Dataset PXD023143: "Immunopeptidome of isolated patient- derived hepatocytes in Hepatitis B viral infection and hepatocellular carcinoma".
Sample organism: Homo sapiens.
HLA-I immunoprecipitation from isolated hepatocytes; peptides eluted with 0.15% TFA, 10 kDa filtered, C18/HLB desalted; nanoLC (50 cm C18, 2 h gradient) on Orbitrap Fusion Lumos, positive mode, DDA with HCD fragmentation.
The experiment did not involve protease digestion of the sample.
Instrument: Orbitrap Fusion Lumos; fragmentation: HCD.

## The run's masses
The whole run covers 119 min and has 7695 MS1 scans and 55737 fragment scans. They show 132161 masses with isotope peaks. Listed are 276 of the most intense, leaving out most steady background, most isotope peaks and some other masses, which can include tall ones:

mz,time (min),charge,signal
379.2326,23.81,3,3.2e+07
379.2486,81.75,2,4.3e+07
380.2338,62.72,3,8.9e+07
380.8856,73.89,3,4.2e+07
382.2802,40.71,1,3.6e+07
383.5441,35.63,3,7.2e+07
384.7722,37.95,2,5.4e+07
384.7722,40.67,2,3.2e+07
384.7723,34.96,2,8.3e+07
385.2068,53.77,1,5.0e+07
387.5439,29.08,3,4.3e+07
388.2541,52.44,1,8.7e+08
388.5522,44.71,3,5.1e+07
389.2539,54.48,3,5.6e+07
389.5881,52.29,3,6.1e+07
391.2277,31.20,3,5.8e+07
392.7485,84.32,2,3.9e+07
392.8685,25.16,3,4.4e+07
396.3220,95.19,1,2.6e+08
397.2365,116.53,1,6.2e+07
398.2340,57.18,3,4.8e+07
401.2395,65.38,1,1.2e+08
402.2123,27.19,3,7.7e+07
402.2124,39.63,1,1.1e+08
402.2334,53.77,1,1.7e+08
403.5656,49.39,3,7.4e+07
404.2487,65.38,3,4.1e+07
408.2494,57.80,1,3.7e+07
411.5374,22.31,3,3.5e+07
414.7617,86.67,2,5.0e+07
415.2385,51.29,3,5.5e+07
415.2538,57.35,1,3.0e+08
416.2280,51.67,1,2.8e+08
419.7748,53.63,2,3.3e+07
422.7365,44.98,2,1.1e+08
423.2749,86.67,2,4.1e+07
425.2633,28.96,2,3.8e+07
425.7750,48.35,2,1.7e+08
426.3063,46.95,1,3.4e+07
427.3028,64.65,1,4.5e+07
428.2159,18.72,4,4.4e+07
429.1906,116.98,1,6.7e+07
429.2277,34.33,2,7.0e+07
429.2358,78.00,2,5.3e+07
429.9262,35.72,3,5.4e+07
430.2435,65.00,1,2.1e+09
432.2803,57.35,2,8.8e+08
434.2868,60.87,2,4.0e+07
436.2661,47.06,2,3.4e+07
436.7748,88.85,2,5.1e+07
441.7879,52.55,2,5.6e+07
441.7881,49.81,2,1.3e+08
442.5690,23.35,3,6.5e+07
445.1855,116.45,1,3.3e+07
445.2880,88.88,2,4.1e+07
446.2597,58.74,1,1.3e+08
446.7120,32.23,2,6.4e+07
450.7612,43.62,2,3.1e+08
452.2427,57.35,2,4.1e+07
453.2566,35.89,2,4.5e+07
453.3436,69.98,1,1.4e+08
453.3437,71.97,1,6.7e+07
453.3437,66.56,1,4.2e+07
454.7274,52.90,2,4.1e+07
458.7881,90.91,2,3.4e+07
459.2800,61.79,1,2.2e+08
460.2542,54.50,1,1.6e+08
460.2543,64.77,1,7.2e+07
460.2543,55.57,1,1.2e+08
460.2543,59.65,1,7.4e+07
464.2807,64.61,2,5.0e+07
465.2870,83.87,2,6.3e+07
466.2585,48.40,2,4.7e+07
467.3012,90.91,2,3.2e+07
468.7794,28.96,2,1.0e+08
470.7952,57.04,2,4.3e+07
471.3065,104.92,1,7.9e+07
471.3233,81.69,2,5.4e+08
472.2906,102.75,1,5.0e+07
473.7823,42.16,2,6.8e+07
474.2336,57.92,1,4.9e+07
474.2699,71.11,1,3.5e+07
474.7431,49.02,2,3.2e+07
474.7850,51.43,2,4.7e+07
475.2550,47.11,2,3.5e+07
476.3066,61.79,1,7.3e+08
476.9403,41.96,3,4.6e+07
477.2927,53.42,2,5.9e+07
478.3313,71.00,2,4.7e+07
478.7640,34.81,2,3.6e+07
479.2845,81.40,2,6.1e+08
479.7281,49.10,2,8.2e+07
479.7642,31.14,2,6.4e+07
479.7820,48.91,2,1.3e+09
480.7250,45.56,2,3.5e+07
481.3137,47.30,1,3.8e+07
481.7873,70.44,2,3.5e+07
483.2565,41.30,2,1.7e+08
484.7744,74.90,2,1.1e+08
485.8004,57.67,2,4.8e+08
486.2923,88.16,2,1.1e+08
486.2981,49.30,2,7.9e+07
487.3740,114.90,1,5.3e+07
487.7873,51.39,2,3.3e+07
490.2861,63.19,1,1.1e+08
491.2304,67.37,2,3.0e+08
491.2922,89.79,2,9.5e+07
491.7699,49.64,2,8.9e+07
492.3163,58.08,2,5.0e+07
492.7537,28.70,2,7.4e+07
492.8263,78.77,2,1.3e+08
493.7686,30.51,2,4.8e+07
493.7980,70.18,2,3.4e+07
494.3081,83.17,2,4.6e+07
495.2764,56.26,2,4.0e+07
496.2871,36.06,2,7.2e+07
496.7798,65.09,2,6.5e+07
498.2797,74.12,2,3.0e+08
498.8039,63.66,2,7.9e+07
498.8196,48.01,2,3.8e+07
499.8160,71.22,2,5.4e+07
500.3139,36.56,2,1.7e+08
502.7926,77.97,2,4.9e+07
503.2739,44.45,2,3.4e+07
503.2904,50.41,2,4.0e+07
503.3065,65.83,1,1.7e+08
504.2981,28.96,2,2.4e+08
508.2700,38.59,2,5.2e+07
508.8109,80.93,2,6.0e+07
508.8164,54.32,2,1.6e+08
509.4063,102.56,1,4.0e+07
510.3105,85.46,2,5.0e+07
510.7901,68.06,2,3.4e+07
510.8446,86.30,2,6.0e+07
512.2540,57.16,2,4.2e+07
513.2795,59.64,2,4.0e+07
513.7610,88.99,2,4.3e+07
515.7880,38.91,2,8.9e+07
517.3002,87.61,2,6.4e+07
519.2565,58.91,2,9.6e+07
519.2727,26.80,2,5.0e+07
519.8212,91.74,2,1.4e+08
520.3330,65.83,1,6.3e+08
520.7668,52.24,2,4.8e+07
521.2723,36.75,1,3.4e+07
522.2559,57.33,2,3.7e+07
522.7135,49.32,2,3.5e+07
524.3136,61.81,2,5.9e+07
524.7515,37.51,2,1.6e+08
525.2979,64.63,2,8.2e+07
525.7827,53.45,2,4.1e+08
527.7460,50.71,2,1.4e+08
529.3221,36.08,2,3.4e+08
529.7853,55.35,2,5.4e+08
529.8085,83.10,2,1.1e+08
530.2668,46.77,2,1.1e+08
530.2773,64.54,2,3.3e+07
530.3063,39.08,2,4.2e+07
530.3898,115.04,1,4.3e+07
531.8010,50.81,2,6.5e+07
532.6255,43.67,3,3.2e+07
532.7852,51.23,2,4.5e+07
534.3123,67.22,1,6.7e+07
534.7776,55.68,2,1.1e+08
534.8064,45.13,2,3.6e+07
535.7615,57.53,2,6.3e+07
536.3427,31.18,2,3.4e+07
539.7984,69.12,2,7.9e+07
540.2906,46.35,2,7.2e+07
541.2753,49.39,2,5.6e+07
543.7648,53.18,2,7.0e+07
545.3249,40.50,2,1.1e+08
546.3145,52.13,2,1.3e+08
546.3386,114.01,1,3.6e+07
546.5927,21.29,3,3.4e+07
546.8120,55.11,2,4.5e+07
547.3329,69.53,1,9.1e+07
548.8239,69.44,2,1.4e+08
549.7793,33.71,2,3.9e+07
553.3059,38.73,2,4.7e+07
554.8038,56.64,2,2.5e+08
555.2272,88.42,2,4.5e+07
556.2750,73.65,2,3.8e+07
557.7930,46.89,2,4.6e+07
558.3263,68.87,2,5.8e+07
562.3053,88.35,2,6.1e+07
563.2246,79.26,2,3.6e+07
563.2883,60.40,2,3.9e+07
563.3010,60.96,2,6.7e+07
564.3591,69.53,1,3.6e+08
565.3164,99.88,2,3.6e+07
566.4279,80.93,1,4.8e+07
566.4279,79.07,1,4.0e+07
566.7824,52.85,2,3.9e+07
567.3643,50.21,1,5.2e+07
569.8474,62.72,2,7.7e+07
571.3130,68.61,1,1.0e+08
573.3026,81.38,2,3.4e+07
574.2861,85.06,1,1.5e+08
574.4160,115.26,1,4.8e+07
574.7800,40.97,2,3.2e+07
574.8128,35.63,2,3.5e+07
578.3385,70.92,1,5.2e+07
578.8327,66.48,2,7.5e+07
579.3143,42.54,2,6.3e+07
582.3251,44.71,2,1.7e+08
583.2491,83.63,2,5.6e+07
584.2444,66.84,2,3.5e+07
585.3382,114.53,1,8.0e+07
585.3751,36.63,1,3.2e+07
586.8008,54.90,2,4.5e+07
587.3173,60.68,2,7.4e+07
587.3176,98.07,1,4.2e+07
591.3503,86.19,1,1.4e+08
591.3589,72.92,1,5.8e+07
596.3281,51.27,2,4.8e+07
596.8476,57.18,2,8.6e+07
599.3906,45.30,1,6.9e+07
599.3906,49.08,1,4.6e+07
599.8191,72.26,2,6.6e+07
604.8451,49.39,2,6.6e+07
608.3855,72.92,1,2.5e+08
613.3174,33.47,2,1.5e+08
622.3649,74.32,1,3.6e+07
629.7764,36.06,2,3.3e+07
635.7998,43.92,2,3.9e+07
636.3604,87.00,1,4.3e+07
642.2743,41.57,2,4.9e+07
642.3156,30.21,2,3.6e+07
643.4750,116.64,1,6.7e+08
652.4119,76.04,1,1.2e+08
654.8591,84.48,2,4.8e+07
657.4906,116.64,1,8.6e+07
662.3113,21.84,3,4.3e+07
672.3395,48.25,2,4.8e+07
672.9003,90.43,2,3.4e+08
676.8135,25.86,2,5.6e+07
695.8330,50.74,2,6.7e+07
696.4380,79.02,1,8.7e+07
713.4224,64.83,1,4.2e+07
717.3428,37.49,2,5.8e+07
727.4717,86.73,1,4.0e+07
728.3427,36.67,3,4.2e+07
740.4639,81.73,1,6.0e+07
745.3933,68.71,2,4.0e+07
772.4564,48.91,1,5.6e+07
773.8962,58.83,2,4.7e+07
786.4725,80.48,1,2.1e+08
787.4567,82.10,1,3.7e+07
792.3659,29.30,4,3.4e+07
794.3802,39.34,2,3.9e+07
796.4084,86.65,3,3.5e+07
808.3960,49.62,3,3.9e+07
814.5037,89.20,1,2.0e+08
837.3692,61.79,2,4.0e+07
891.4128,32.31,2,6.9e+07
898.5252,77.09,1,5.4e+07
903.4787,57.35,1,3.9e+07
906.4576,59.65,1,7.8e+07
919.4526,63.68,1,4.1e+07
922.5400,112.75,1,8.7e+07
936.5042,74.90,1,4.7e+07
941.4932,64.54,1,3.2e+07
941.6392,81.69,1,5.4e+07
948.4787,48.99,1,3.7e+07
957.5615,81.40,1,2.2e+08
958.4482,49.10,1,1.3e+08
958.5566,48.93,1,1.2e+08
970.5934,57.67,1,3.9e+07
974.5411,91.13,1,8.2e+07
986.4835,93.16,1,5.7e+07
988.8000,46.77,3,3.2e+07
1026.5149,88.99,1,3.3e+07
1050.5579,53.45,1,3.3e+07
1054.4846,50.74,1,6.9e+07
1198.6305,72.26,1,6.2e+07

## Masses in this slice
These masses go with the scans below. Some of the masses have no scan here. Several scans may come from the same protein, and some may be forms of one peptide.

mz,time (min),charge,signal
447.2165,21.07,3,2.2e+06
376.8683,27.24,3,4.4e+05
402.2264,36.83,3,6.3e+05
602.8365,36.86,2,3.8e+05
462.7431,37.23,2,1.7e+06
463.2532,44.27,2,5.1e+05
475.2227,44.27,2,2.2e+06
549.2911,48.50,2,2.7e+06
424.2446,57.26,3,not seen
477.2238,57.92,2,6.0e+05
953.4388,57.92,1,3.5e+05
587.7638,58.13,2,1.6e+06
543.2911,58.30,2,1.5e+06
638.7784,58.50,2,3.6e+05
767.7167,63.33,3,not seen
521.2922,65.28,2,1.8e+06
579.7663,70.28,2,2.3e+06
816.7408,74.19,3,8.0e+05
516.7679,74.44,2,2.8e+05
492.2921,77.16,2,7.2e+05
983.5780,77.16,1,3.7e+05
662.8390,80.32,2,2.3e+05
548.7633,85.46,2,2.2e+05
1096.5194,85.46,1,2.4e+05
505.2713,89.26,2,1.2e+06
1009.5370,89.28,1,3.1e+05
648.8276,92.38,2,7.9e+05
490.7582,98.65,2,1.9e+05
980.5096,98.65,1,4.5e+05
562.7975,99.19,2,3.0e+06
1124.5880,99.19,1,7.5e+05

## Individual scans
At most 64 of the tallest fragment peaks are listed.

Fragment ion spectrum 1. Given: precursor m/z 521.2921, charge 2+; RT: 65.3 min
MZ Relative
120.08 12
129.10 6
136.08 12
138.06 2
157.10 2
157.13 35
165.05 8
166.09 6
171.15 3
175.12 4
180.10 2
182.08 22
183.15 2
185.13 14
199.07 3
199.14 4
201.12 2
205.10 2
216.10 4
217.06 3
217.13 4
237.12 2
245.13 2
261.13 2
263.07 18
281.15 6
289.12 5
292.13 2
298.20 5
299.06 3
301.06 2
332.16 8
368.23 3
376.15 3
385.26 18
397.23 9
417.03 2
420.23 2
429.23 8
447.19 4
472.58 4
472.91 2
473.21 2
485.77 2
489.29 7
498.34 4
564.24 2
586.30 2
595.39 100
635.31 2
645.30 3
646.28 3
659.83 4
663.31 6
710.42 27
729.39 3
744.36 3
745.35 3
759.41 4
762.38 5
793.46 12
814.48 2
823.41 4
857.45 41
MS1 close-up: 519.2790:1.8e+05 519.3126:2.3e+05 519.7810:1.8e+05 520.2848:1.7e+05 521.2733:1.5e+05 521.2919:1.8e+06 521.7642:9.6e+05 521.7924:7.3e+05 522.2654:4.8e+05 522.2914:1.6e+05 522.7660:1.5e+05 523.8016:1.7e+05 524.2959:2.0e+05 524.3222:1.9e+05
Candidate: AIM[+15.9949]DPLPLR
Estimated probability: 0.99
Matched peaks:
* 175.12 = y1
* 385.26 = y3
* 498.34 = y4
* 595.39 = y5
* 298.20 = y5^2
* 710.42 = y6
* 857.45 = y7
* 429.23 = y7^2
* 485.77 = y8^2
* 185.13 = b2
* 332.16 = b3
* 447.19 = b4
* 368.23 = y3-NH3
* 793.46 = y7-CH4SO
* 397.23 = y7-CH4SO^2
* 420.23 = y7-H2O^2
* 157.13 = a2
* 489.29 = p-CH4SO^2
* 261.13 = internal-IM[+15.9949]
* 263.07 = internal-M[+15.9949]D
* 376.15 = internal-IM[+15.9949]D
* 473.21 = internal-IM[+15.9949]DP

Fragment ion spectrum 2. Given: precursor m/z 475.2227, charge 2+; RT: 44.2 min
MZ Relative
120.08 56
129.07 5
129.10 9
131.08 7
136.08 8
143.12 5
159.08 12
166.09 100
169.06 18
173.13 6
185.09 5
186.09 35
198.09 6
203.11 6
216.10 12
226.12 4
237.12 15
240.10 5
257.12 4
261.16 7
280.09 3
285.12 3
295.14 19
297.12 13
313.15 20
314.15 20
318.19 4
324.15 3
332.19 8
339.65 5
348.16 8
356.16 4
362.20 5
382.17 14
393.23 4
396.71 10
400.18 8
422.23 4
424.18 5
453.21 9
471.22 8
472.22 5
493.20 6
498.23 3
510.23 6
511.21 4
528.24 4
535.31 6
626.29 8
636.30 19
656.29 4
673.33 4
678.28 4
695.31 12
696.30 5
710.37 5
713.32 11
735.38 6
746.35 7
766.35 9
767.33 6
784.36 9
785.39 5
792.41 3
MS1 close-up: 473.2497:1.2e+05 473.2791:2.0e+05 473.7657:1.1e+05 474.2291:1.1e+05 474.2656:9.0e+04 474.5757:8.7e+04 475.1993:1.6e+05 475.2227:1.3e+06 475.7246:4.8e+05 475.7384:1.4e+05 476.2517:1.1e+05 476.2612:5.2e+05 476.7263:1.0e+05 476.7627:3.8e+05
Candidate: GQQPSQSAF
Estimated probability: 0.99
Matched peaks:
* 166.09 = y1
* 237.12 = y2
* 324.15 = y3
* 636.30 = y6
* 186.09 = b2
* 314.15 = b3
* 498.23 = b5
* 626.29 = b6
* 713.32 = b7
* 784.36 = b8
* 746.35 = y7-H2O
* 169.06 = b2-NH3
* 297.12 = b3-NH3
* 695.31 = b7-H2O
* 766.35 = b8-H2O
* 767.33 = b8-NH3
* 131.08 = internal-SA-CO
* 159.08 = internal-SA
* 185.09 = internal-PS
* 198.09 = internal-SQ-H2O
* 216.10 = internal-SQ
* 226.12 = internal-QP
* 257.12 = internal-QQ
* 295.14 = internal-QPS-H2O
* 313.15 = internal-QPS
* 400.18 = internal-PSQS
* 471.22 = internal-PSQSA
* 120.08 = imm F

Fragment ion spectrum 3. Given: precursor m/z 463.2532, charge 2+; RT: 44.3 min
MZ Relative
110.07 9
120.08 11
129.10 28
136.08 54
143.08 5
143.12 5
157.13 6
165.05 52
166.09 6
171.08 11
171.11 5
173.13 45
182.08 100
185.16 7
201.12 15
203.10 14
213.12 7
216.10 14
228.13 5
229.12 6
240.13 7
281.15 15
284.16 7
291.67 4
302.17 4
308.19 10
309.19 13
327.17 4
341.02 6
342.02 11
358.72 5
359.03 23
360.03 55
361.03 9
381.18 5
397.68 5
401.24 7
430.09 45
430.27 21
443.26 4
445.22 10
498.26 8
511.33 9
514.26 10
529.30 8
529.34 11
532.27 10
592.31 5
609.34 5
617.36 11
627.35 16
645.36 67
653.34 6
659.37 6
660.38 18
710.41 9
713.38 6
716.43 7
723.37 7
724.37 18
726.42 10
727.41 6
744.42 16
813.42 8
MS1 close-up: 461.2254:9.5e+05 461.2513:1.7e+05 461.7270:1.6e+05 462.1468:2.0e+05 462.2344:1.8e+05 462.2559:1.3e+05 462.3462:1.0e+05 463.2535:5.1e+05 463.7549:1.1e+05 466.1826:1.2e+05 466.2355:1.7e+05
Candidate: SQKSTLVY
Estimated probability: 0.95
Matched peaks:
* 182.08 = y1
* 281.15 = y2
* 710.41 = y6
* 216.10 = b2
* 532.27 = b5
* 645.36 = b6
* 744.42 = b7
* 327.17 = b3-NH3
* 514.26 = b5-H2O
* 627.35 = b6-H2O
* 617.36 = a6
* 716.43 = a7
* 284.16 = internal-STL-H2O
* 302.17 = internal-STL
* 401.24 = internal-STLV
* 430.27 = internal-KSTL
* 136.08 = imm Y

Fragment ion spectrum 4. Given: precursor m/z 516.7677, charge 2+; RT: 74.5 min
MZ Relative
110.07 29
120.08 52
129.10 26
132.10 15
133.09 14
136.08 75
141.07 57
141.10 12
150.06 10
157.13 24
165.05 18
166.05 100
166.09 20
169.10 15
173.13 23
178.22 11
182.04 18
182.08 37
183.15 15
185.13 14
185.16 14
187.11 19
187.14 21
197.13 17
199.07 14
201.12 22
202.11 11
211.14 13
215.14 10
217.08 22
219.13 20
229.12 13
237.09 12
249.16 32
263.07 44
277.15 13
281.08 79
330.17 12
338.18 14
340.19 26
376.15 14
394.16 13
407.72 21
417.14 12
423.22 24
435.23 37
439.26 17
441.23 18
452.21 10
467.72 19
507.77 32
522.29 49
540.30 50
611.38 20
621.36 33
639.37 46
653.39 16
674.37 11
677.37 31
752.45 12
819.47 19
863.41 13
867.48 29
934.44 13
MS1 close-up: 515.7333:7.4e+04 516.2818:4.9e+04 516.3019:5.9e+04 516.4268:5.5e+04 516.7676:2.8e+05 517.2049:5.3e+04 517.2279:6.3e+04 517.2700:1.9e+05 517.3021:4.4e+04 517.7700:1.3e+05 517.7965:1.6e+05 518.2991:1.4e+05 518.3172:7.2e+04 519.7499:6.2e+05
Candidate: VPLETVLDM[+15.9949]
Estimated probability: 0.99
Matched peaks:
* 166.05 = y1
* 281.08 = y2
* 394.16 = y3
* 197.13 = b2
* 439.26 = b4
* 540.30 = b5
* 639.37 = b6
* 752.45 = b7
* 867.48 = b8
* 217.08 = y2-CH4SO
* 263.07 = y2-H2O
* 330.17 = y3-CH4SO
* 376.15 = y3-H2O
* 522.29 = b5-H2O
* 621.36 = b6-H2O
* 611.38 = a6
* 340.19 = internal-PLE
* 441.23 = internal-PLET
* 653.39 = internal-PLETVL

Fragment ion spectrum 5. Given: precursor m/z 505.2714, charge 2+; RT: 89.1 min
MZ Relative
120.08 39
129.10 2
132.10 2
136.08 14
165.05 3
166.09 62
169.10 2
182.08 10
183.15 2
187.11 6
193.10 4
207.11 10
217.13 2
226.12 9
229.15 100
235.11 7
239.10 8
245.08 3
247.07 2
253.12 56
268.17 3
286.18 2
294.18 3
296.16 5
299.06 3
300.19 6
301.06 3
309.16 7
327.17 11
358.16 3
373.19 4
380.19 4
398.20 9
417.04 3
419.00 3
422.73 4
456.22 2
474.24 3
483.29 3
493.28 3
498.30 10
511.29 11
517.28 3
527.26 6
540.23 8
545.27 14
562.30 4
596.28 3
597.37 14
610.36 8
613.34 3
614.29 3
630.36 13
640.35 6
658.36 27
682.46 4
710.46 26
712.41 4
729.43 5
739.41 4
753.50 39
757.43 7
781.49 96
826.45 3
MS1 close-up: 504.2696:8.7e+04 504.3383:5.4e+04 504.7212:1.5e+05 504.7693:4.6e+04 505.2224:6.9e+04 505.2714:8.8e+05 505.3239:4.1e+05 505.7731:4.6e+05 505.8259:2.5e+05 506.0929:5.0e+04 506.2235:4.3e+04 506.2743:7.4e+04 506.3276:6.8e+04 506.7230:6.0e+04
Candidate: FPQTALVSF
Estimated probability: 0.99
Matched peaks:
* 166.09 = y1
* 253.12 = y2
* 373.19 = b3
* 474.24 = b4
* 545.27 = b5
* 658.36 = b6
* 757.43 = b7
* 235.11 = y2-H2O
* 456.22 = b4-H2O
* 527.26 = b5-H2O
* 640.35 = b6-H2O
* 739.41 = b7-H2O
* 826.45 = b8-H2O
* 217.13 = a2
* 517.28 = a5
* 630.36 = a6
* 729.43 = a7
* 268.17 = internal-TAL-H2O
* 286.18 = internal-TAL
* 300.19 = internal-LVS
* 309.16 = internal-PQT-H2O
* 327.17 = internal-PQT
* 398.20 = internal-PQTA
* 511.29 = internal-PQTAL
* 610.36 = internal-PQTALV
* 120.08 = imm F

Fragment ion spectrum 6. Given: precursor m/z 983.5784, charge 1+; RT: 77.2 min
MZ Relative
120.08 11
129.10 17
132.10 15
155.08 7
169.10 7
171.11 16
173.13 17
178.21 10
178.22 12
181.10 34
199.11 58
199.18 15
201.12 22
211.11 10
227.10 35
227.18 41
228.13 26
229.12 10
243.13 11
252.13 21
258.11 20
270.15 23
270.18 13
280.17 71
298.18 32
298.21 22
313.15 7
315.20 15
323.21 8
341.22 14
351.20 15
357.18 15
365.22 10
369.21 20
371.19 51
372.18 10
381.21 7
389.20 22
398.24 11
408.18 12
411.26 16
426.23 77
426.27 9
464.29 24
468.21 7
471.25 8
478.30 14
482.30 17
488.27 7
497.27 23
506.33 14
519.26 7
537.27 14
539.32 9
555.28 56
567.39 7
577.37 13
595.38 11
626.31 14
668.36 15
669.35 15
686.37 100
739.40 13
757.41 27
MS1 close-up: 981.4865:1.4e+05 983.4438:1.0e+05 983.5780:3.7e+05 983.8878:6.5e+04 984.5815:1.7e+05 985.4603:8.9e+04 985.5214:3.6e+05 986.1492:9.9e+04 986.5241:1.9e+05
Candidate: ILAPTVQEL
Estimated probability: 0.90
Matched peaks:
* 132.10 = y1
* 389.20 = y3
* 488.27 = y4
* 686.37 = y6
* 757.41 = y7
* 227.18 = b2
* 298.21 = b3
* 595.38 = b6
* 243.13 = y2-H2O
* 371.19 = y3-H2O
* 471.25 = y4-NH3
* 668.36 = y6-H2O
* 669.35 = y6-NH3
* 739.40 = y7-H2O
* 478.30 = b5-H2O
* 577.37 = b6-H2O
* 199.18 = a2
* 567.39 = a6
* 252.13 = internal-APT-H2O
* 270.15 = internal-APT
* 280.17 = internal-PTV-H2O
* 298.18 = internal-PTV
* 357.18 = internal-VQE
* 369.21 = internal-APTV
* 426.23 = internal-PTVQ
* 555.28 = internal-PTVQE

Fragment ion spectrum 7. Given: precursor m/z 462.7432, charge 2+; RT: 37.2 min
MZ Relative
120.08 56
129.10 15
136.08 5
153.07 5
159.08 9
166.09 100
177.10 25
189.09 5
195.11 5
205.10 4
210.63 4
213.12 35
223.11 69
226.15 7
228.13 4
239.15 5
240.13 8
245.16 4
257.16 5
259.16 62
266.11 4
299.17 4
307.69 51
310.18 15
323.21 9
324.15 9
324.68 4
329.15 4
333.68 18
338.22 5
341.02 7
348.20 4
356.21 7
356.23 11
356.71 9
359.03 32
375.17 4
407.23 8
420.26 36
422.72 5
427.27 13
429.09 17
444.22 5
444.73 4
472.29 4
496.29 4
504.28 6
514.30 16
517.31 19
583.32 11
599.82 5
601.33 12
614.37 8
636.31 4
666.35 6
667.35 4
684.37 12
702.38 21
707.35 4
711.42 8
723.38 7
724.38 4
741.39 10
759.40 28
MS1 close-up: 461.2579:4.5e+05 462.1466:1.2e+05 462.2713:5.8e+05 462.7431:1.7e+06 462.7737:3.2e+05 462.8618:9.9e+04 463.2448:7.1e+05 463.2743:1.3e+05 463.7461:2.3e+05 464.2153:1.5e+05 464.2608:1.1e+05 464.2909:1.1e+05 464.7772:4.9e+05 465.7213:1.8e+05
Candidate: KQVASSTGF
Estimated probability: 0.99
Matched peaks:
* 166.09 = y1
* 223.11 = y2
* 324.15 = y3
* 257.16 = b2
* 427.27 = b4
* 514.30 = b5
* 601.33 = b6
* 702.38 = b7
* 759.40 = b8
* 205.10 = y2-H2O
* 239.15 = b2-H2O
* 240.13 = b2-NH3
* 338.22 = b3-H2O
* 496.29 = b5-H2O
* 583.32 = b6-H2O
* 684.37 = b7-H2O
* 741.39 = b8-H2O
* 159.08 = internal-AS
* 189.09 = internal-ST
* 228.13 = internal-QV
* 299.17 = internal-QVA
* 120.08 = imm F
Another precursor seems to contribute: KPPPPPPPP, charge 2, m/z 462.27; its peaks: y2 213.12, b2 226.15, y3 310.18, b3 323.21, y4 407.23, b4 420.26, y5 504.28, b5 517.31, b6 614.37, b7 711.42

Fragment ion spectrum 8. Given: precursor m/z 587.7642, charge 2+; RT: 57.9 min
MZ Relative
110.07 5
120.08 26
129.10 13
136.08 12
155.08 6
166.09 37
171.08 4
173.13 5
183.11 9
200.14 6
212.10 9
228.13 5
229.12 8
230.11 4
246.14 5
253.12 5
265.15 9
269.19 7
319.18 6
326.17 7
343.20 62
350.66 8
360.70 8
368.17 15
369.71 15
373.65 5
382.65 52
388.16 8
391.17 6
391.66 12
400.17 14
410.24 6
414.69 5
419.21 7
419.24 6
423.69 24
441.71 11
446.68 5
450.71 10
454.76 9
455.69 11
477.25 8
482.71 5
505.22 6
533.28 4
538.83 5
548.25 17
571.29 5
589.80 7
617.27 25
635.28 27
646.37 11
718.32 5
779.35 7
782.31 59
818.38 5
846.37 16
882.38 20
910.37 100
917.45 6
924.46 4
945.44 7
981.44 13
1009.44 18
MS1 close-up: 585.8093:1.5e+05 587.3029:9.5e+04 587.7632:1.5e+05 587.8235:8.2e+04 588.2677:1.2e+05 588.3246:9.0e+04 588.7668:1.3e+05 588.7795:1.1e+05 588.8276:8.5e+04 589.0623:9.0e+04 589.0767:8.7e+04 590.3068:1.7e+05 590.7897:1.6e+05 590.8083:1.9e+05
Candidate: RFDESM[+15.9949]QVF
Estimated probability: 0.99
Matched peaks:
* 166.09 = y1
* 265.15 = y2
* 419.21 = b3
* 548.25 = b4
* 635.28 = b5
* 782.31 = b6
* 391.66 = b6^2
* 910.37 = b7
* 455.69 = b7^2
* 1009.44 = b8
* 505.22 = b8^2
* 617.27 = b5-H2O
* 718.32 = b6-CH4SO
* 382.65 = b6-H2O^2
* 846.37 = b7-CH4SO
* 446.68 = b7-H2O^2
* 945.44 = b8-CH4SO
* 882.38 = a7
* 981.44 = a8
* 200.14 = internal-QV-CO
* 228.13 = internal-QV
* 120.08 = imm F

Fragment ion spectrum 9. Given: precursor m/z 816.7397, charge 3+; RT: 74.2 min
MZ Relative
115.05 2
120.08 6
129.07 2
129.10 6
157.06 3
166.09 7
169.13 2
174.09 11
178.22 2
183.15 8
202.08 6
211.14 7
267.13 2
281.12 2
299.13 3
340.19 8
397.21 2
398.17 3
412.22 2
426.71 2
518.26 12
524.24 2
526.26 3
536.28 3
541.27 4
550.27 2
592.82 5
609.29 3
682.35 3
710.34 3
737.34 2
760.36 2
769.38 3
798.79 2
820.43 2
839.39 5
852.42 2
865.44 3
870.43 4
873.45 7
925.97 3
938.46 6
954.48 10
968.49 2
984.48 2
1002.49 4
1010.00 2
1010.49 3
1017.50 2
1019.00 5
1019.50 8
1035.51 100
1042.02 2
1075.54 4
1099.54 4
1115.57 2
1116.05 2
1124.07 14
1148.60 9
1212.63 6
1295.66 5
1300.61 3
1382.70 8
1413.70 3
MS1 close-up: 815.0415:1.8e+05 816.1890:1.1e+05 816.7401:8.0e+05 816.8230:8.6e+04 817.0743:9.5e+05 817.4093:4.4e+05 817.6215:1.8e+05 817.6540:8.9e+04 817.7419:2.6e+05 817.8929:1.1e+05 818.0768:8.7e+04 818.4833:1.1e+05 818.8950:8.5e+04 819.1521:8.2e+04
Candidate: NSPLEGPDQKSFIPVERAESTF
Estimated probability: 0.99
Matched peaks:
* 166.09 = y1
* 267.13 = y2
* 710.34 = y6
* 839.39 = y7
* 938.46 = y8
* 1035.51 = y9
* 518.26 = y9^2
* 1148.60 = y10
* 1295.66 = y11
* 1382.70 = y12
* 925.97 = y16^2
* 954.48 = y17^2
* 1019.00 = y18^2
* 1075.54 = y19^2
* 1124.07 = y20^2
* 202.08 = b2
* 299.13 = b3
* 412.22 = b4
* 541.27 = b5
* 1300.61 = b12
* 1413.70 = b13
* 1017.50 = y9-H2O
* 1010.00 = y18-H2O^2
* 1010.49 = y18-NH3^2
* 281.12 = b3-H2O
* 524.24 = b5-NH3
* 174.09 = a2
* 183.15 = internal-PL-CO
* 211.14 = internal-PL
* 340.19 = internal-PLE
* 397.21 = internal-PLEG
* 398.17 = internal-GPDQ
* 609.29 = internal-PLEGPD
* 682.35 = internal-PVERAE
* 120.08 = imm F
* 1019.50 = y18^2 M+1

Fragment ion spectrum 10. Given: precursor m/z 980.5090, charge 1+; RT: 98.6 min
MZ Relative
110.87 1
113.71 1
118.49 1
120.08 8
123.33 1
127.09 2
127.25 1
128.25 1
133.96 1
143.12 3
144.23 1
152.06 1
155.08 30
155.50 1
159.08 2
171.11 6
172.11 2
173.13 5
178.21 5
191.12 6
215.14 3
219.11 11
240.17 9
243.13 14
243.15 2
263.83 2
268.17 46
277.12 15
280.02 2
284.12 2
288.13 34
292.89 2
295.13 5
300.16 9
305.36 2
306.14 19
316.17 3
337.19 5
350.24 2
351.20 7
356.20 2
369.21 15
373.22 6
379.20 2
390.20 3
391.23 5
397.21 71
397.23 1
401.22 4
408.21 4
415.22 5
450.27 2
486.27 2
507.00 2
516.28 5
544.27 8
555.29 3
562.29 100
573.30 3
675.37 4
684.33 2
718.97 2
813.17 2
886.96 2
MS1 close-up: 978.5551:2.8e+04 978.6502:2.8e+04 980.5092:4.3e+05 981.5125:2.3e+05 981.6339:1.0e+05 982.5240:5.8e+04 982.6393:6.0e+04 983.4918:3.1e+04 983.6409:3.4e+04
Candidate: FASIPGLEF
Estimated probability: 0.99
Matched peaks:
* 295.13 = y2
* 408.21 = y3
* 562.29 = y5
* 675.37 = y6
* 219.11 = b2
* 306.14 = b3
* 516.28 = b5
* 573.30 = b6
* 277.12 = y2-H2O
* 390.20 = y3-H2O
* 544.27 = y5-H2O
* 401.22 = b4-H2O
* 555.29 = b6-H2O
* 191.12 = a2
* 268.17 = internal-IPG
* 300.16 = internal-GLE
* 369.21 = internal-ASIP
* 397.21 = internal-PGLE
* 120.08 = imm F

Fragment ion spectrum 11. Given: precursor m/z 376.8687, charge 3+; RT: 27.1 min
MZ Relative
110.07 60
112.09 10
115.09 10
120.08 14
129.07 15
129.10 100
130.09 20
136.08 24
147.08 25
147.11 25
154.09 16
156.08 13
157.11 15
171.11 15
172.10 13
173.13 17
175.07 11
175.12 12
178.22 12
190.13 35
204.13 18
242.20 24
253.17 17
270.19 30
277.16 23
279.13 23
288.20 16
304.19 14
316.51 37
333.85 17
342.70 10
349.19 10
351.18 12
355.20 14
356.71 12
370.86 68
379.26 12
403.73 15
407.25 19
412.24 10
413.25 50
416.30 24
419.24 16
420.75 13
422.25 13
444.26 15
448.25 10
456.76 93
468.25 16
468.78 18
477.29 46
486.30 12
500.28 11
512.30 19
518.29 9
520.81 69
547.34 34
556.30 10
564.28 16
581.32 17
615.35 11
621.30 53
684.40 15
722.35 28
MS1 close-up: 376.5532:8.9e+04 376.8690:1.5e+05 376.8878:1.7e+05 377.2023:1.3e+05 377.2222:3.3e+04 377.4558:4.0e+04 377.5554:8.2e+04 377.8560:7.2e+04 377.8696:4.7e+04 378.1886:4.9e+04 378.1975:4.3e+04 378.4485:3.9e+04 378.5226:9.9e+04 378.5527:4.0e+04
Candidate: RIHTGERPY
Estimated probability: 0.65
Other possibilities: RLHTGERPY (0.35)
The sequence fits with Ile and with Leu.
Matched peaks, assuming the first:
* 279.13 = y2
* 564.28 = y4
* 621.30 = y5
* 722.35 = y6
* 270.19 = b2
* 407.25 = b3
* 204.13 = b3^2
* 253.17 = b2-NH3
* 242.20 = a2
* 379.26 = a3
* 370.86 = p-H2O^3
* 110.07 = imm H
* 112.09 = imm R-NH3
* 136.08 = imm Y

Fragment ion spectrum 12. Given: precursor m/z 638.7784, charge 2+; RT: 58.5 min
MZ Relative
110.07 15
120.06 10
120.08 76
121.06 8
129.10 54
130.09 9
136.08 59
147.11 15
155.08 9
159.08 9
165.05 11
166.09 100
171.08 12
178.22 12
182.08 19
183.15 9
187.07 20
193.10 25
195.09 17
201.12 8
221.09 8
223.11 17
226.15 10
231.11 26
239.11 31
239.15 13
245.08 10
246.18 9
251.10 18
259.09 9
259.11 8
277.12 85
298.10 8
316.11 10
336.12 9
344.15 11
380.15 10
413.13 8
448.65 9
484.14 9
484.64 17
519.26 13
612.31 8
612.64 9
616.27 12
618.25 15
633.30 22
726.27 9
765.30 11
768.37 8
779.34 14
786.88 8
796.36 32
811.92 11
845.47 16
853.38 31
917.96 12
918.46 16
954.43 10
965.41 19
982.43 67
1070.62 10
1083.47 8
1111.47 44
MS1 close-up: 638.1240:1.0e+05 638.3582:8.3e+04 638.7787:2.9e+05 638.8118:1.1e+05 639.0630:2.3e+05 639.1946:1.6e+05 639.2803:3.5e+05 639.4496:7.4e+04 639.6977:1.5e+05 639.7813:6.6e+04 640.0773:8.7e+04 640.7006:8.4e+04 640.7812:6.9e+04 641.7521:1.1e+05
Candidate: KQFDNYGEEF
Estimated probability: 0.99
Matched peaks:
* 166.09 = y1
* 519.26 = b4
* 633.30 = b5
* 796.36 = b6
* 853.38 = b7
* 982.43 = b8
* 1111.47 = b9
* 277.12 = y2-H2O
* 239.15 = b2-H2O
* 616.27 = b5-NH3
* 779.34 = b6-NH3
* 965.41 = b8-NH3
* 768.37 = a6
* 954.43 = a8
* 1083.47 = a9
* 159.08 = internal-GE-CO
* 187.07 = internal-GE
* 193.10 = internal-YG-CO
* 221.09 = internal-YG
* 259.09 = internal-EE
* 298.10 = internal-GEE-H2O
* 316.11 = internal-GEE
* 120.08 = imm F
* 136.08 = imm Y

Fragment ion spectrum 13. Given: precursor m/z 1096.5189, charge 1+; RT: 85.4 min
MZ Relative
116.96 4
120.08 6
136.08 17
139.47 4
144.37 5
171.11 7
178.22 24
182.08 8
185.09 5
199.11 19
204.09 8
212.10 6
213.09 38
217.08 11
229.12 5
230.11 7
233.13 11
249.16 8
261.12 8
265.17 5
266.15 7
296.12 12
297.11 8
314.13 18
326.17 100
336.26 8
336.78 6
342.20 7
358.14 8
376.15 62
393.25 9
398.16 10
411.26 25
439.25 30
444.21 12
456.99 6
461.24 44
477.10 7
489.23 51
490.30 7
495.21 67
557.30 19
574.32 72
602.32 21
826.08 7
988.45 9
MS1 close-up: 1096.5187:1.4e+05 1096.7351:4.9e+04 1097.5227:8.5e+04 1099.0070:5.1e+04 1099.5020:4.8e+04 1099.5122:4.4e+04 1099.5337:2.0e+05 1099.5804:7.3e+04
Candidate: YPDLLPTDY
Estimated probability: 0.99
Matched peaks:
* 182.08 = y1
* 297.11 = y2
* 398.16 = y3
* 495.21 = y4
* 261.12 = b2
* 376.15 = b3
* 489.23 = b4
* 602.32 = b5
* 233.13 = a2
* 461.24 = a4
* 574.32 = a5
* 296.12 = internal-PTD-H2O
* 314.13 = internal-PTD
* 326.17 = internal-PDL
* 342.20 = internal-DLL
* 439.25 = internal-PDLL
* 136.08 = imm Y

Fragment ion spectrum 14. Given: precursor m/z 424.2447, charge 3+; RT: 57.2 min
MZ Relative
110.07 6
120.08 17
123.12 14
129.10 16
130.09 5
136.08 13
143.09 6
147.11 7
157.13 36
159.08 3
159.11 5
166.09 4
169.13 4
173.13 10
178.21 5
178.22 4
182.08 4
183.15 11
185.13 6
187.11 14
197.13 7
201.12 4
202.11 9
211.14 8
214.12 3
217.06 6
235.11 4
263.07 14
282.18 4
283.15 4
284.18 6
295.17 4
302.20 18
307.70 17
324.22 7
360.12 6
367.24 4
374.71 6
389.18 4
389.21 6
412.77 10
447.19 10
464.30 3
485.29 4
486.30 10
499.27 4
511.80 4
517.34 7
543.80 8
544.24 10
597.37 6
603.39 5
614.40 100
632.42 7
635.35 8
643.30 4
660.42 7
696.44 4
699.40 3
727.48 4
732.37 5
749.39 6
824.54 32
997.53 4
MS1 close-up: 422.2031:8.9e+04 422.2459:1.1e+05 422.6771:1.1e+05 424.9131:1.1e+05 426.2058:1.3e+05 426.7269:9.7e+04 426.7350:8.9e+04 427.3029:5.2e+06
Relative to scan 1, the neutral mass is about 229.14 Da heavier. Recurring here: that scan's b2 and b4. Moved by the same mass, divided by the ion's charge: scan 1's y3 to 614.40 (y5 here), y4 to 727.48 (y6 here), y5 to 824.54 (y7 here), y5^2 to 412.77 (y7^2 here), y7^2 to 543.80 (y9^2 here).
Candidate: AIM[+15.9949]DPLPLRTK
Estimated probability: 0.99
Matched peaks:
* 147.11 = y1
* 517.34 = y4
* 614.40 = y5
* 307.70 = y5^2
* 727.48 = y6
* 824.54 = y7
* 412.77 = y7^2
* 543.80 = y9^2
* 185.13 = b2
* 447.19 = b4
* 544.24 = b5
* 129.10 = y1-H2O
* 130.09 = y1-NH3
* 597.37 = y5-NH3
* 511.80 = y9-CH4SO^2
* 157.13 = a2
* 183.15 = internal-PL-CO
* 211.14 = internal-PL
* 263.07 = internal-M[+15.9949]D
* 360.12 = internal-M[+15.9949]DP
* 367.24 = internal-PLR

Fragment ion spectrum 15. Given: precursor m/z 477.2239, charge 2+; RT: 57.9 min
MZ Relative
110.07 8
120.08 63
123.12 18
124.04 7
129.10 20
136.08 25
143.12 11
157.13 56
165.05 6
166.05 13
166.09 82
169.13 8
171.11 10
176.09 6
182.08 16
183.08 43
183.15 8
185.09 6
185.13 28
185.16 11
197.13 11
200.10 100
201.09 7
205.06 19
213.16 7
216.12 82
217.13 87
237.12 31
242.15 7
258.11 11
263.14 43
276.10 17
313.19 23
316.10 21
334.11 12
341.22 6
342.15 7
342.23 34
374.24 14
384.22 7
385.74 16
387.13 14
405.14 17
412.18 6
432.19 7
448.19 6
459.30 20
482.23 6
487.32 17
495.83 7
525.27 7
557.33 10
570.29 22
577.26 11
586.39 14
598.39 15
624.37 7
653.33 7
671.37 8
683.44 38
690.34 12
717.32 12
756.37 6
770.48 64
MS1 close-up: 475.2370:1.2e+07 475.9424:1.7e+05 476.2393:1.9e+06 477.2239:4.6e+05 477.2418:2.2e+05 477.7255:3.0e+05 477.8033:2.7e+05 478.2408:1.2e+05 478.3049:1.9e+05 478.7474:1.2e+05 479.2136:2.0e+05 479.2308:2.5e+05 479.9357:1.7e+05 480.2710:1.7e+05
Candidate: AQIAEGM[+15.9949]AF
Estimated probability: 0.95
Other possibilities: AQIAEGMAY (0.05)
More than one peptide fits the precursor and some of the fragments.
Matched peaks, assuming the first:
* 166.09 = y1
* 237.12 = y2
* 200.10 = b2
* 313.19 = b3
* 384.22 = b4
* 570.29 = b6
* 717.32 = b7
* 577.26 = y6-CH4SO
* 690.34 = y7-CH4SO
* 183.08 = b2-NH3
* 653.33 = b7-CH4SO
* 258.11 = internal-AEG
* 276.10 = internal-GM[+15.9949]A
* 316.10 = internal-EGM[+15.9949]-H2O
* 334.11 = internal-EGM[+15.9949]
* 405.14 = internal-AEGM[+15.9949]
* 120.08 = imm F

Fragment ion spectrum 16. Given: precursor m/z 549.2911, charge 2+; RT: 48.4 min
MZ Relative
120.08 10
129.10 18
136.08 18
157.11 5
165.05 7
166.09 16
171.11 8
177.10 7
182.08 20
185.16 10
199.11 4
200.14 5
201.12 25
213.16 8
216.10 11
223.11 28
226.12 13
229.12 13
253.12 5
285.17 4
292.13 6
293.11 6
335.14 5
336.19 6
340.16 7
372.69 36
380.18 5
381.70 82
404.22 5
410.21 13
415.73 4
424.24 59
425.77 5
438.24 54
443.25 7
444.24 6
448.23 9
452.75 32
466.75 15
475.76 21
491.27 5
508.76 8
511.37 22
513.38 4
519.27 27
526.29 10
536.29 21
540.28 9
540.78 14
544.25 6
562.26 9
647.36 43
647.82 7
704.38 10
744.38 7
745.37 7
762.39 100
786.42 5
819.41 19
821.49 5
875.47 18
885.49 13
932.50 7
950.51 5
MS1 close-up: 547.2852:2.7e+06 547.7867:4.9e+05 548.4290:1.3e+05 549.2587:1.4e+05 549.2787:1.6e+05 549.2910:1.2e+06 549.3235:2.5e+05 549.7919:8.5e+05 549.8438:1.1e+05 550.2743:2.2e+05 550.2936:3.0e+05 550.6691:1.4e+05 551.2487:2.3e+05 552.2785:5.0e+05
Candidate: RQYAKDIGF
Estimated probability: 0.99
Matched peaks:
* 166.09 = y1
* 223.11 = y2
* 336.19 = y3
* 285.17 = b2
* 448.23 = b3
* 519.27 = b4
* 647.36 = b5
* 762.39 = b6
* 381.70 = b6^2
* 875.47 = b7
* 438.24 = b7^2
* 932.50 = b8
* 466.75 = b8^2
* 744.38 = b6-H2O
* 745.37 = b6-NH3
* 372.69 = b6-H2O^2
* 491.27 = a4
* 540.28 = p-H2O^2
* 540.78 = p-NH3^2
* 171.11 = internal-IG
* 200.14 = internal-AK
* 201.12 = internal-DI-CO
* 229.12 = internal-DI
* 292.13 = internal-QY
* 120.08 = imm F
* 136.08 = imm Y

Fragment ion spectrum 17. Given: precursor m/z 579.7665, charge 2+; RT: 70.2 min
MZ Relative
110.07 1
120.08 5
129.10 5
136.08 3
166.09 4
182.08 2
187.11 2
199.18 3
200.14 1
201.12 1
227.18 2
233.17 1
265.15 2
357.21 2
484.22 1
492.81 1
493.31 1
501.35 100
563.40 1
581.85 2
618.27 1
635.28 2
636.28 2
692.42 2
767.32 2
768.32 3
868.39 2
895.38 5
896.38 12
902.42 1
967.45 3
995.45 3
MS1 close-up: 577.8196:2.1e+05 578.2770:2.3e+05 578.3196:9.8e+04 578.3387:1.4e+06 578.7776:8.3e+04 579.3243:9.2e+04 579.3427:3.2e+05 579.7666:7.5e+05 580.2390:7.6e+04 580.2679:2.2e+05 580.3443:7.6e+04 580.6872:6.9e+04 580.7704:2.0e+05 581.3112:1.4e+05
Relative to scan 8, this peptide measures about 16.00 Da lighter. Recurring here: that scan's b5, y1 and y2.
Candidate: RFDESMQVF
Estimated probability: 0.90
Matched peaks:
* 166.09 = y1
* 265.15 = y2
* 635.28 = b5
* 120.08 = imm F

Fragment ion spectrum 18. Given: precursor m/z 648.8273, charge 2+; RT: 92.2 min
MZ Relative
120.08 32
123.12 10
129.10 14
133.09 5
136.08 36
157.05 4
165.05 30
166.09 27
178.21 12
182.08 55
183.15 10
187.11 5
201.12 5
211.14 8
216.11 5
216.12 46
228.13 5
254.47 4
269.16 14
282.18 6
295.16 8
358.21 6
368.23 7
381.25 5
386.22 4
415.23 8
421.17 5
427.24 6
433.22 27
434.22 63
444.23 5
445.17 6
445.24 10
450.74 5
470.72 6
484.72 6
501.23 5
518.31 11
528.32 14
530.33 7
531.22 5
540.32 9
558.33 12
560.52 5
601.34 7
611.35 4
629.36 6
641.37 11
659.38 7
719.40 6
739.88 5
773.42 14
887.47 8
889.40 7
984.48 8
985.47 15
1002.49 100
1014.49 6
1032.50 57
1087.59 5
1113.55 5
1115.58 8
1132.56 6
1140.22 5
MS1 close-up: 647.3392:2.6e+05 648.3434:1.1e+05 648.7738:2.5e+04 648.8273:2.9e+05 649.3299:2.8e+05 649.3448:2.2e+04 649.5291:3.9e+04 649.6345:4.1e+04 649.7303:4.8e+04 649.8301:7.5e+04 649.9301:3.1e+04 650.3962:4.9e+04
Candidate: LPFSLTNNDLY
Estimated probability: 0.98
Matched peaks:
* 182.08 = y1
* 295.16 = y2
* 211.14 = b2
* 358.21 = b3
* 445.24 = b4
* 558.33 = b5
* 659.38 = b6
* 773.42 = b7
* 887.47 = b8
* 1002.49 = b9
* 1115.58 = b10
* 427.24 = b4-H2O
* 540.32 = b5-H2O
* 641.37 = b6-H2O
* 984.48 = b9-H2O
* 985.47 = b9-NH3
* 183.15 = a2
* 530.33 = a5
* 201.12 = internal-SL
* 445.17 = internal-TNND
* 120.08 = imm F
* 136.08 = imm Y

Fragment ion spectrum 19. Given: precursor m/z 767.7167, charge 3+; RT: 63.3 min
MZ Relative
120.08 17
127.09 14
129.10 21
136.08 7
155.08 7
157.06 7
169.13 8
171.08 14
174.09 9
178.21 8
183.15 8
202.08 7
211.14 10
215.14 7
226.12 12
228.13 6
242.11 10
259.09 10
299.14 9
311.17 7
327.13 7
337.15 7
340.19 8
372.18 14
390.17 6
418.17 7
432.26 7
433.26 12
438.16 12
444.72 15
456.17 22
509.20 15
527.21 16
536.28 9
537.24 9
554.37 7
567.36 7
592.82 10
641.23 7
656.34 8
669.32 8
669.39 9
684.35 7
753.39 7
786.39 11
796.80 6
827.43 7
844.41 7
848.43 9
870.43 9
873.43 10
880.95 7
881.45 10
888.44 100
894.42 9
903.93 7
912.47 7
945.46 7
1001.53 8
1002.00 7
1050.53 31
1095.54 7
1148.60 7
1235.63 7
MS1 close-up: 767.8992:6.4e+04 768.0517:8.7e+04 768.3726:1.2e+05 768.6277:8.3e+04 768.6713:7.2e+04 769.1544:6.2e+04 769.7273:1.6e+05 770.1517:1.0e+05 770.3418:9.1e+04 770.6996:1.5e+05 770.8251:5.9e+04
Compared with scan 9, the neutral mass is about 147.07 Da lighter. Shared peaks include that scan's b2 and b3. Moved by the same mass, divided by the ion's charge: that scan's y9 to 888.44 (y8 here), y9^2 to 444.72 (y8^2 here), y10 to 1001.53 (y9 here), y11 to 1148.60 (y10 here), y12 to 1235.63 (y11 here).
Candidate: NSPLEGPDQKSFIPVERAEST
Estimated probability: 0.90
Matched peaks:
* 888.44 = y8
* 444.72 = y8^2
* 1001.53 = y9
* 1148.60 = y10
* 1235.63 = y11
* 880.95 = y16^2
* 945.46 = y17^2
* 1002.00 = y18^2
* 1050.53 = y19^2
* 202.08 = b2
* 299.14 = b3
* 870.43 = y8-H2O
* 174.09 = a2
* 340.19 = internal-PLE
* 120.08 = imm F
* 881.45 = y16^2 M+1

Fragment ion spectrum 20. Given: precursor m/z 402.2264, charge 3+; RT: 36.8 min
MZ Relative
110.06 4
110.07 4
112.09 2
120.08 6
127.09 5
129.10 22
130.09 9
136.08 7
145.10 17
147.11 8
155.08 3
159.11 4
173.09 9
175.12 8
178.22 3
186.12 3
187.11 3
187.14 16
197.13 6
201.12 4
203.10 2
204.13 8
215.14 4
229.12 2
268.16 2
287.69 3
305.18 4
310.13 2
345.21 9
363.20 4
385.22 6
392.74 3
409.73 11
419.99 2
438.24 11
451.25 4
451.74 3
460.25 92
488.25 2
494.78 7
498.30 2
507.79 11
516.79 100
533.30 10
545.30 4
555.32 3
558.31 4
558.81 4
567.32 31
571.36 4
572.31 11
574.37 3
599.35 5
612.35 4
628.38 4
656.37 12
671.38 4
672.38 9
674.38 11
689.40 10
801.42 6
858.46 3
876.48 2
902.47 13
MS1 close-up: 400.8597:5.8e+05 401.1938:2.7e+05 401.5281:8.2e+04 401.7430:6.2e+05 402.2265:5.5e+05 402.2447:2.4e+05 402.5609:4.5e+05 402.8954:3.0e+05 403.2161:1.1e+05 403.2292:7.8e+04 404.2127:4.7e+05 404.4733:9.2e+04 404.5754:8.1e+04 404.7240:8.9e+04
Candidate: ATITERGITSR
Estimated probability: 0.99
Matched peaks:
* 175.12 = y1
* 363.20 = y3
* 533.30 = y5
* 345.21 = y6^2
* 409.73 = y7^2
* 460.25 = y8^2
* 516.79 = y9^2
* 567.32 = y10^2
* 173.09 = b2
* 801.42 = y7-NH3
* 902.47 = y8-NH3
* 451.25 = y8-H2O^2
* 451.74 = y8-NH3^2
* 507.79 = y9-H2O^2
* 558.31 = y10-H2O^2
* 155.08 = b2-H2O
* 268.16 = b3-H2O
* 145.10 = a2
* 187.14 = internal-TI-CO
* 197.13 = internal-TI-H2O
* 215.14 = internal-TI
* 112.09 = imm R-NH3
* 558.81 = y10-H2O^2 M+1

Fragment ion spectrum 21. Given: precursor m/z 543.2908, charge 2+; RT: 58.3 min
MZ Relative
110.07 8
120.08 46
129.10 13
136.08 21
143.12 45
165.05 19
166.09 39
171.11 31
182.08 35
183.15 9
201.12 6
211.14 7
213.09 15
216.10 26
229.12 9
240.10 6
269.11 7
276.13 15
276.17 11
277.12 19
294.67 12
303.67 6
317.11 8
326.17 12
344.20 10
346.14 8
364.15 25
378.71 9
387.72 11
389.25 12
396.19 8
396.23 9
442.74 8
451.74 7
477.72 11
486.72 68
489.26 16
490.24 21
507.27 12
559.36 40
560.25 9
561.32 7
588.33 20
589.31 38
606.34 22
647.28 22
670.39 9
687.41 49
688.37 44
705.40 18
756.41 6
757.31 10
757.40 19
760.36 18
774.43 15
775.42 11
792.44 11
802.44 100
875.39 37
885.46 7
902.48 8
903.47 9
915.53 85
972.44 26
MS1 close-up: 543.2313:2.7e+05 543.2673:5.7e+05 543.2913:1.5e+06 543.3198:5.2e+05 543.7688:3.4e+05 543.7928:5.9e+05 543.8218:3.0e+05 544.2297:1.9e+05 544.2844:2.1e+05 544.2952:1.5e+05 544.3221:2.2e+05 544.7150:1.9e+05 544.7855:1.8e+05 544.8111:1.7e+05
Candidate: QQIHVVSQF
Estimated probability: 0.99
Matched peaks:
* 166.09 = y1
* 507.27 = b4
* 606.34 = b5
* 303.67 = b5^2
* 705.40 = b6
* 792.44 = b7
* 276.13 = y2-H2O
* 277.12 = y2-NH3
* 364.15 = y3-NH3
* 240.10 = b2-NH3
* 489.26 = b4-H2O
* 490.24 = b4-NH3
* 588.33 = b5-H2O
* 589.31 = b5-NH3
* 294.67 = b5-H2O^2
* 688.37 = b6-NH3
* 344.20 = b6-H2O^2
* 774.43 = b7-H2O
* 775.42 = b7-NH3
* 387.72 = b7-H2O^2
* 902.48 = b8-H2O
* 903.47 = b8-NH3
* 451.74 = b8-H2O^2
* 110.07 = imm H
* 120.08 = imm F
Another precursor seems to contribute: LPDLSGPHSY, charge 2, m/z 543.27; its peaks: y1 182.08, b2 211.14, y2 269.11, b3 326.17, y5 560.25, y6 647.28, y7 760.36, y8 875.39, y9 972.44

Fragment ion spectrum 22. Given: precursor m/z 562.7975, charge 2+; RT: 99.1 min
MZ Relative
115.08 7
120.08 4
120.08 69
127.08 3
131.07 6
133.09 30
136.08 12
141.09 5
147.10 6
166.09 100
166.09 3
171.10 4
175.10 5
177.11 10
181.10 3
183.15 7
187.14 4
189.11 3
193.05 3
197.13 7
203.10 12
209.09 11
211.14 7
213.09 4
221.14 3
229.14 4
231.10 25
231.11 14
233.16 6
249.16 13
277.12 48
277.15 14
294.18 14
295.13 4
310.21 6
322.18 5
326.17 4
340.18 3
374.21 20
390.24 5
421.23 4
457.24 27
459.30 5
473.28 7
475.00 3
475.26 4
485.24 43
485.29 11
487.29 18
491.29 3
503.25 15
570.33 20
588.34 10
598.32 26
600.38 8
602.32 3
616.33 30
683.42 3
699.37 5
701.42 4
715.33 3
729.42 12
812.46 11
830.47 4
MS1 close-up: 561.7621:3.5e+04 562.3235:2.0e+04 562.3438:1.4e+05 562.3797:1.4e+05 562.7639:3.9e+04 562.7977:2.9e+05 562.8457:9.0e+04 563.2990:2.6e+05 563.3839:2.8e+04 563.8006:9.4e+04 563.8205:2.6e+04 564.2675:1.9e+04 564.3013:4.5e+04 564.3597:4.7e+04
Candidate: EPIYIITEF
Estimated probability: 0.99
Matched peaks:
* 166.09 = y1
* 295.13 = y2
* 340.18 = b3
* 503.25 = b4
* 616.33 = b5
* 729.42 = b6
* 830.47 = b7
* 277.12 = y2-H2O
* 209.09 = b2-H2O
* 322.18 = b3-H2O
* 485.24 = b4-H2O
* 598.32 = b5-H2O
* 812.46 = b7-H2O
* 475.26 = a4
* 588.34 = a5
* 701.42 = a6
* 183.15 = internal-PI-CO
* 203.10 = internal-TE-CO
* 211.14 = internal-PI
* 213.09 = internal-TE-H2O
* 231.10 = internal-TE
* 249.16 = internal-IY-CO
* 277.15 = internal-IY
* 374.21 = internal-PIY
* 390.24 = internal-IYI
* 487.29 = internal-PIYI
* 491.29 = internal-YIIT
* 600.38 = internal-PIYII
* 120.08 = imm F
* 136.08 = imm Y

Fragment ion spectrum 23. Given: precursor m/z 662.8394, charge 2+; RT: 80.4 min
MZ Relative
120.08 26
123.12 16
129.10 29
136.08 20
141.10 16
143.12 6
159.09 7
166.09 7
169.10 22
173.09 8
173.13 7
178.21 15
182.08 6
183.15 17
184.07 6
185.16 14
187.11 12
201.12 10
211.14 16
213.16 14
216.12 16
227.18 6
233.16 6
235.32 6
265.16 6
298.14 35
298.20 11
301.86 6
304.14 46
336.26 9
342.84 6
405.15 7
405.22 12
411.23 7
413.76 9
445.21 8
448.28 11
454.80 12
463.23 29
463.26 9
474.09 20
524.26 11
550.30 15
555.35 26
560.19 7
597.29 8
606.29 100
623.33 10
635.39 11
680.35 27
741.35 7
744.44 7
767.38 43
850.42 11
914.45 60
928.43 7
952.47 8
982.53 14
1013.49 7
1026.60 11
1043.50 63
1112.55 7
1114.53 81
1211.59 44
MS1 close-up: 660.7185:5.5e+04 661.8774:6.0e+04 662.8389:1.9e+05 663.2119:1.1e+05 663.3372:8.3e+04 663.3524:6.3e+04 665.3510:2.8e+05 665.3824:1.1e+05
Candidate: IPAEFSGVWRY
Estimated probability: 0.99
Matched peaks:
* 182.08 = y1
* 524.26 = y3
* 623.33 = y4
* 680.35 = y5
* 767.38 = y6
* 914.45 = y7
* 1043.50 = y8
* 1114.53 = y9
* 1211.59 = y10
* 606.29 = y10^2
* 211.14 = b2
* 411.23 = b4
* 597.29 = y10-H2O^2
* 183.15 = a2
* 141.10 = internal-PA-CO
* 169.10 = internal-PA
* 298.14 = internal-PAE
* 445.21 = internal-PAEF
* 120.08 = imm F
* 136.08 = imm Y
* 159.09 = imm W

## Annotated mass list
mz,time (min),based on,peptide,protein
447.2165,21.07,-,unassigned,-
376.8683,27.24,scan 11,RIHTGERPY (I or L uncertain),ZNF337 (or a close relative)
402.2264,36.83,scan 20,ATITERGITSR,EMC1
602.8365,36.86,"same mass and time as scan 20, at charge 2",ATITERGITSR,EMC1
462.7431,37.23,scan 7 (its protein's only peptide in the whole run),KQVASSTGF,DMD (rests on one peptide)
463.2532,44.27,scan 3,SQKSTLVY,ZNF337
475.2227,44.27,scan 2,GQQPSQSAF,NUP153
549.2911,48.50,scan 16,RQYAKDIGF,RPS29
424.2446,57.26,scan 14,AIM[+15.9949]DPLPLRTK,AHR
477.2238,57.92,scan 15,AQIAEGM[+15.9949]AF,HCK (or a close relative)
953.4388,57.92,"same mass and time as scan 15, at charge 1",AQIAEGM[+15.9949]AF,HCK (or a close relative)
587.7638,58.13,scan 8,RFDESM[+15.9949]QVF,VPS39
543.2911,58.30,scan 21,QQIHVVSQF,VPS39
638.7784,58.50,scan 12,KQFDNYGEEF,DDX1
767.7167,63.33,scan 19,NSPLEGPDQKSFIPVERAEST,ACOT2 (or a close relative)
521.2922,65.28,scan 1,AIM[+15.9949]DPLPLR,AHR
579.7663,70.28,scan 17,RFDESMQVF,VPS39
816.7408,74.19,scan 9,NSPLEGPDQKSFIPVERAESTF,ACOT2 (or a close relative)
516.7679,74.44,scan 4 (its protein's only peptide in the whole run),VPLETVLDM[+15.9949],AK1 (rests on one peptide)
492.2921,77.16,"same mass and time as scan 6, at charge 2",ILAPTVQEL,DDX1
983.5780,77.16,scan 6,ILAPTVQEL,DDX1
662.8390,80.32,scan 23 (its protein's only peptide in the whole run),IPAEFSGVWRY,CLIC2 (rests on one peptide)
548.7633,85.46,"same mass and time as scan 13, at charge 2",YPDLLPTDY,VPS39
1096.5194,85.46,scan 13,YPDLLPTDY,VPS39
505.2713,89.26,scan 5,FPQTALVSF,EMC1
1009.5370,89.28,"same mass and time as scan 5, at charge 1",FPQTALVSF,EMC1
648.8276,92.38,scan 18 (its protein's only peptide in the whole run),LPFSLTNNDLY,ZCRB1 (rests on one peptide)
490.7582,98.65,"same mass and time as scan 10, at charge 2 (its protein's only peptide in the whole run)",FASIPGLEF,SLC15A3 (rests on one peptide)
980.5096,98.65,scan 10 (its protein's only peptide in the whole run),FASIPGLEF,SLC15A3 (rests on one peptide)
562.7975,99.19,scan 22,EPIYIITEF,HCK
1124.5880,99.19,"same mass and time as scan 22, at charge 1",EPIYIITEF,HCK

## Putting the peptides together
- Scans 1 and 14: 2 peptides of Aryl hydrocarbon receptor (AHR, P35869). These scans cover residues 422-432 of its 848 residues.
- Scans 3 and 11: 2 peptides of Zinc finger protein 337 (ZNF337, Q9Y3M9). These scans cover residues 414-421 and 705-713 of its 751 residues. 1 of the peptides could also come from a close relative.
- Scans 5 and 20: 2 peptides of ER membrane protein complex subunit 1 (EMC1, Q8N766). These scans cover residues 316-324 and 849-859 of its 993 residues.
- Scans 6 and 12: 2 peptides of ATP-dependent RNA helicase DDX1 (DDX1, Q92499). These scans cover residues 177-186 and 707-715 of its 740 residues.
- Scans 8, 13, 17 and 21: 3 peptides of Vam6/Vps39-like protein (VPS39, Q96JC1). These scans cover residues 78-86, 361-369 and 383-391 of its 886 residues.
- Scans 9 and 19: 2 peptides of Acyl-coenzyme A thioesterase 2, mitochondrial (ACOT2, P49753). These scans cover residues 359-380 of its 483 residues. Each could also come from a close relative.
- Scans 15 and 22: 2 peptides of Tyrosine-protein kinase HCK (HCK, P08631). These scans cover residues 327-335 and 363-371 of its 526 residues. 1 of the peptides could also come from a close relative.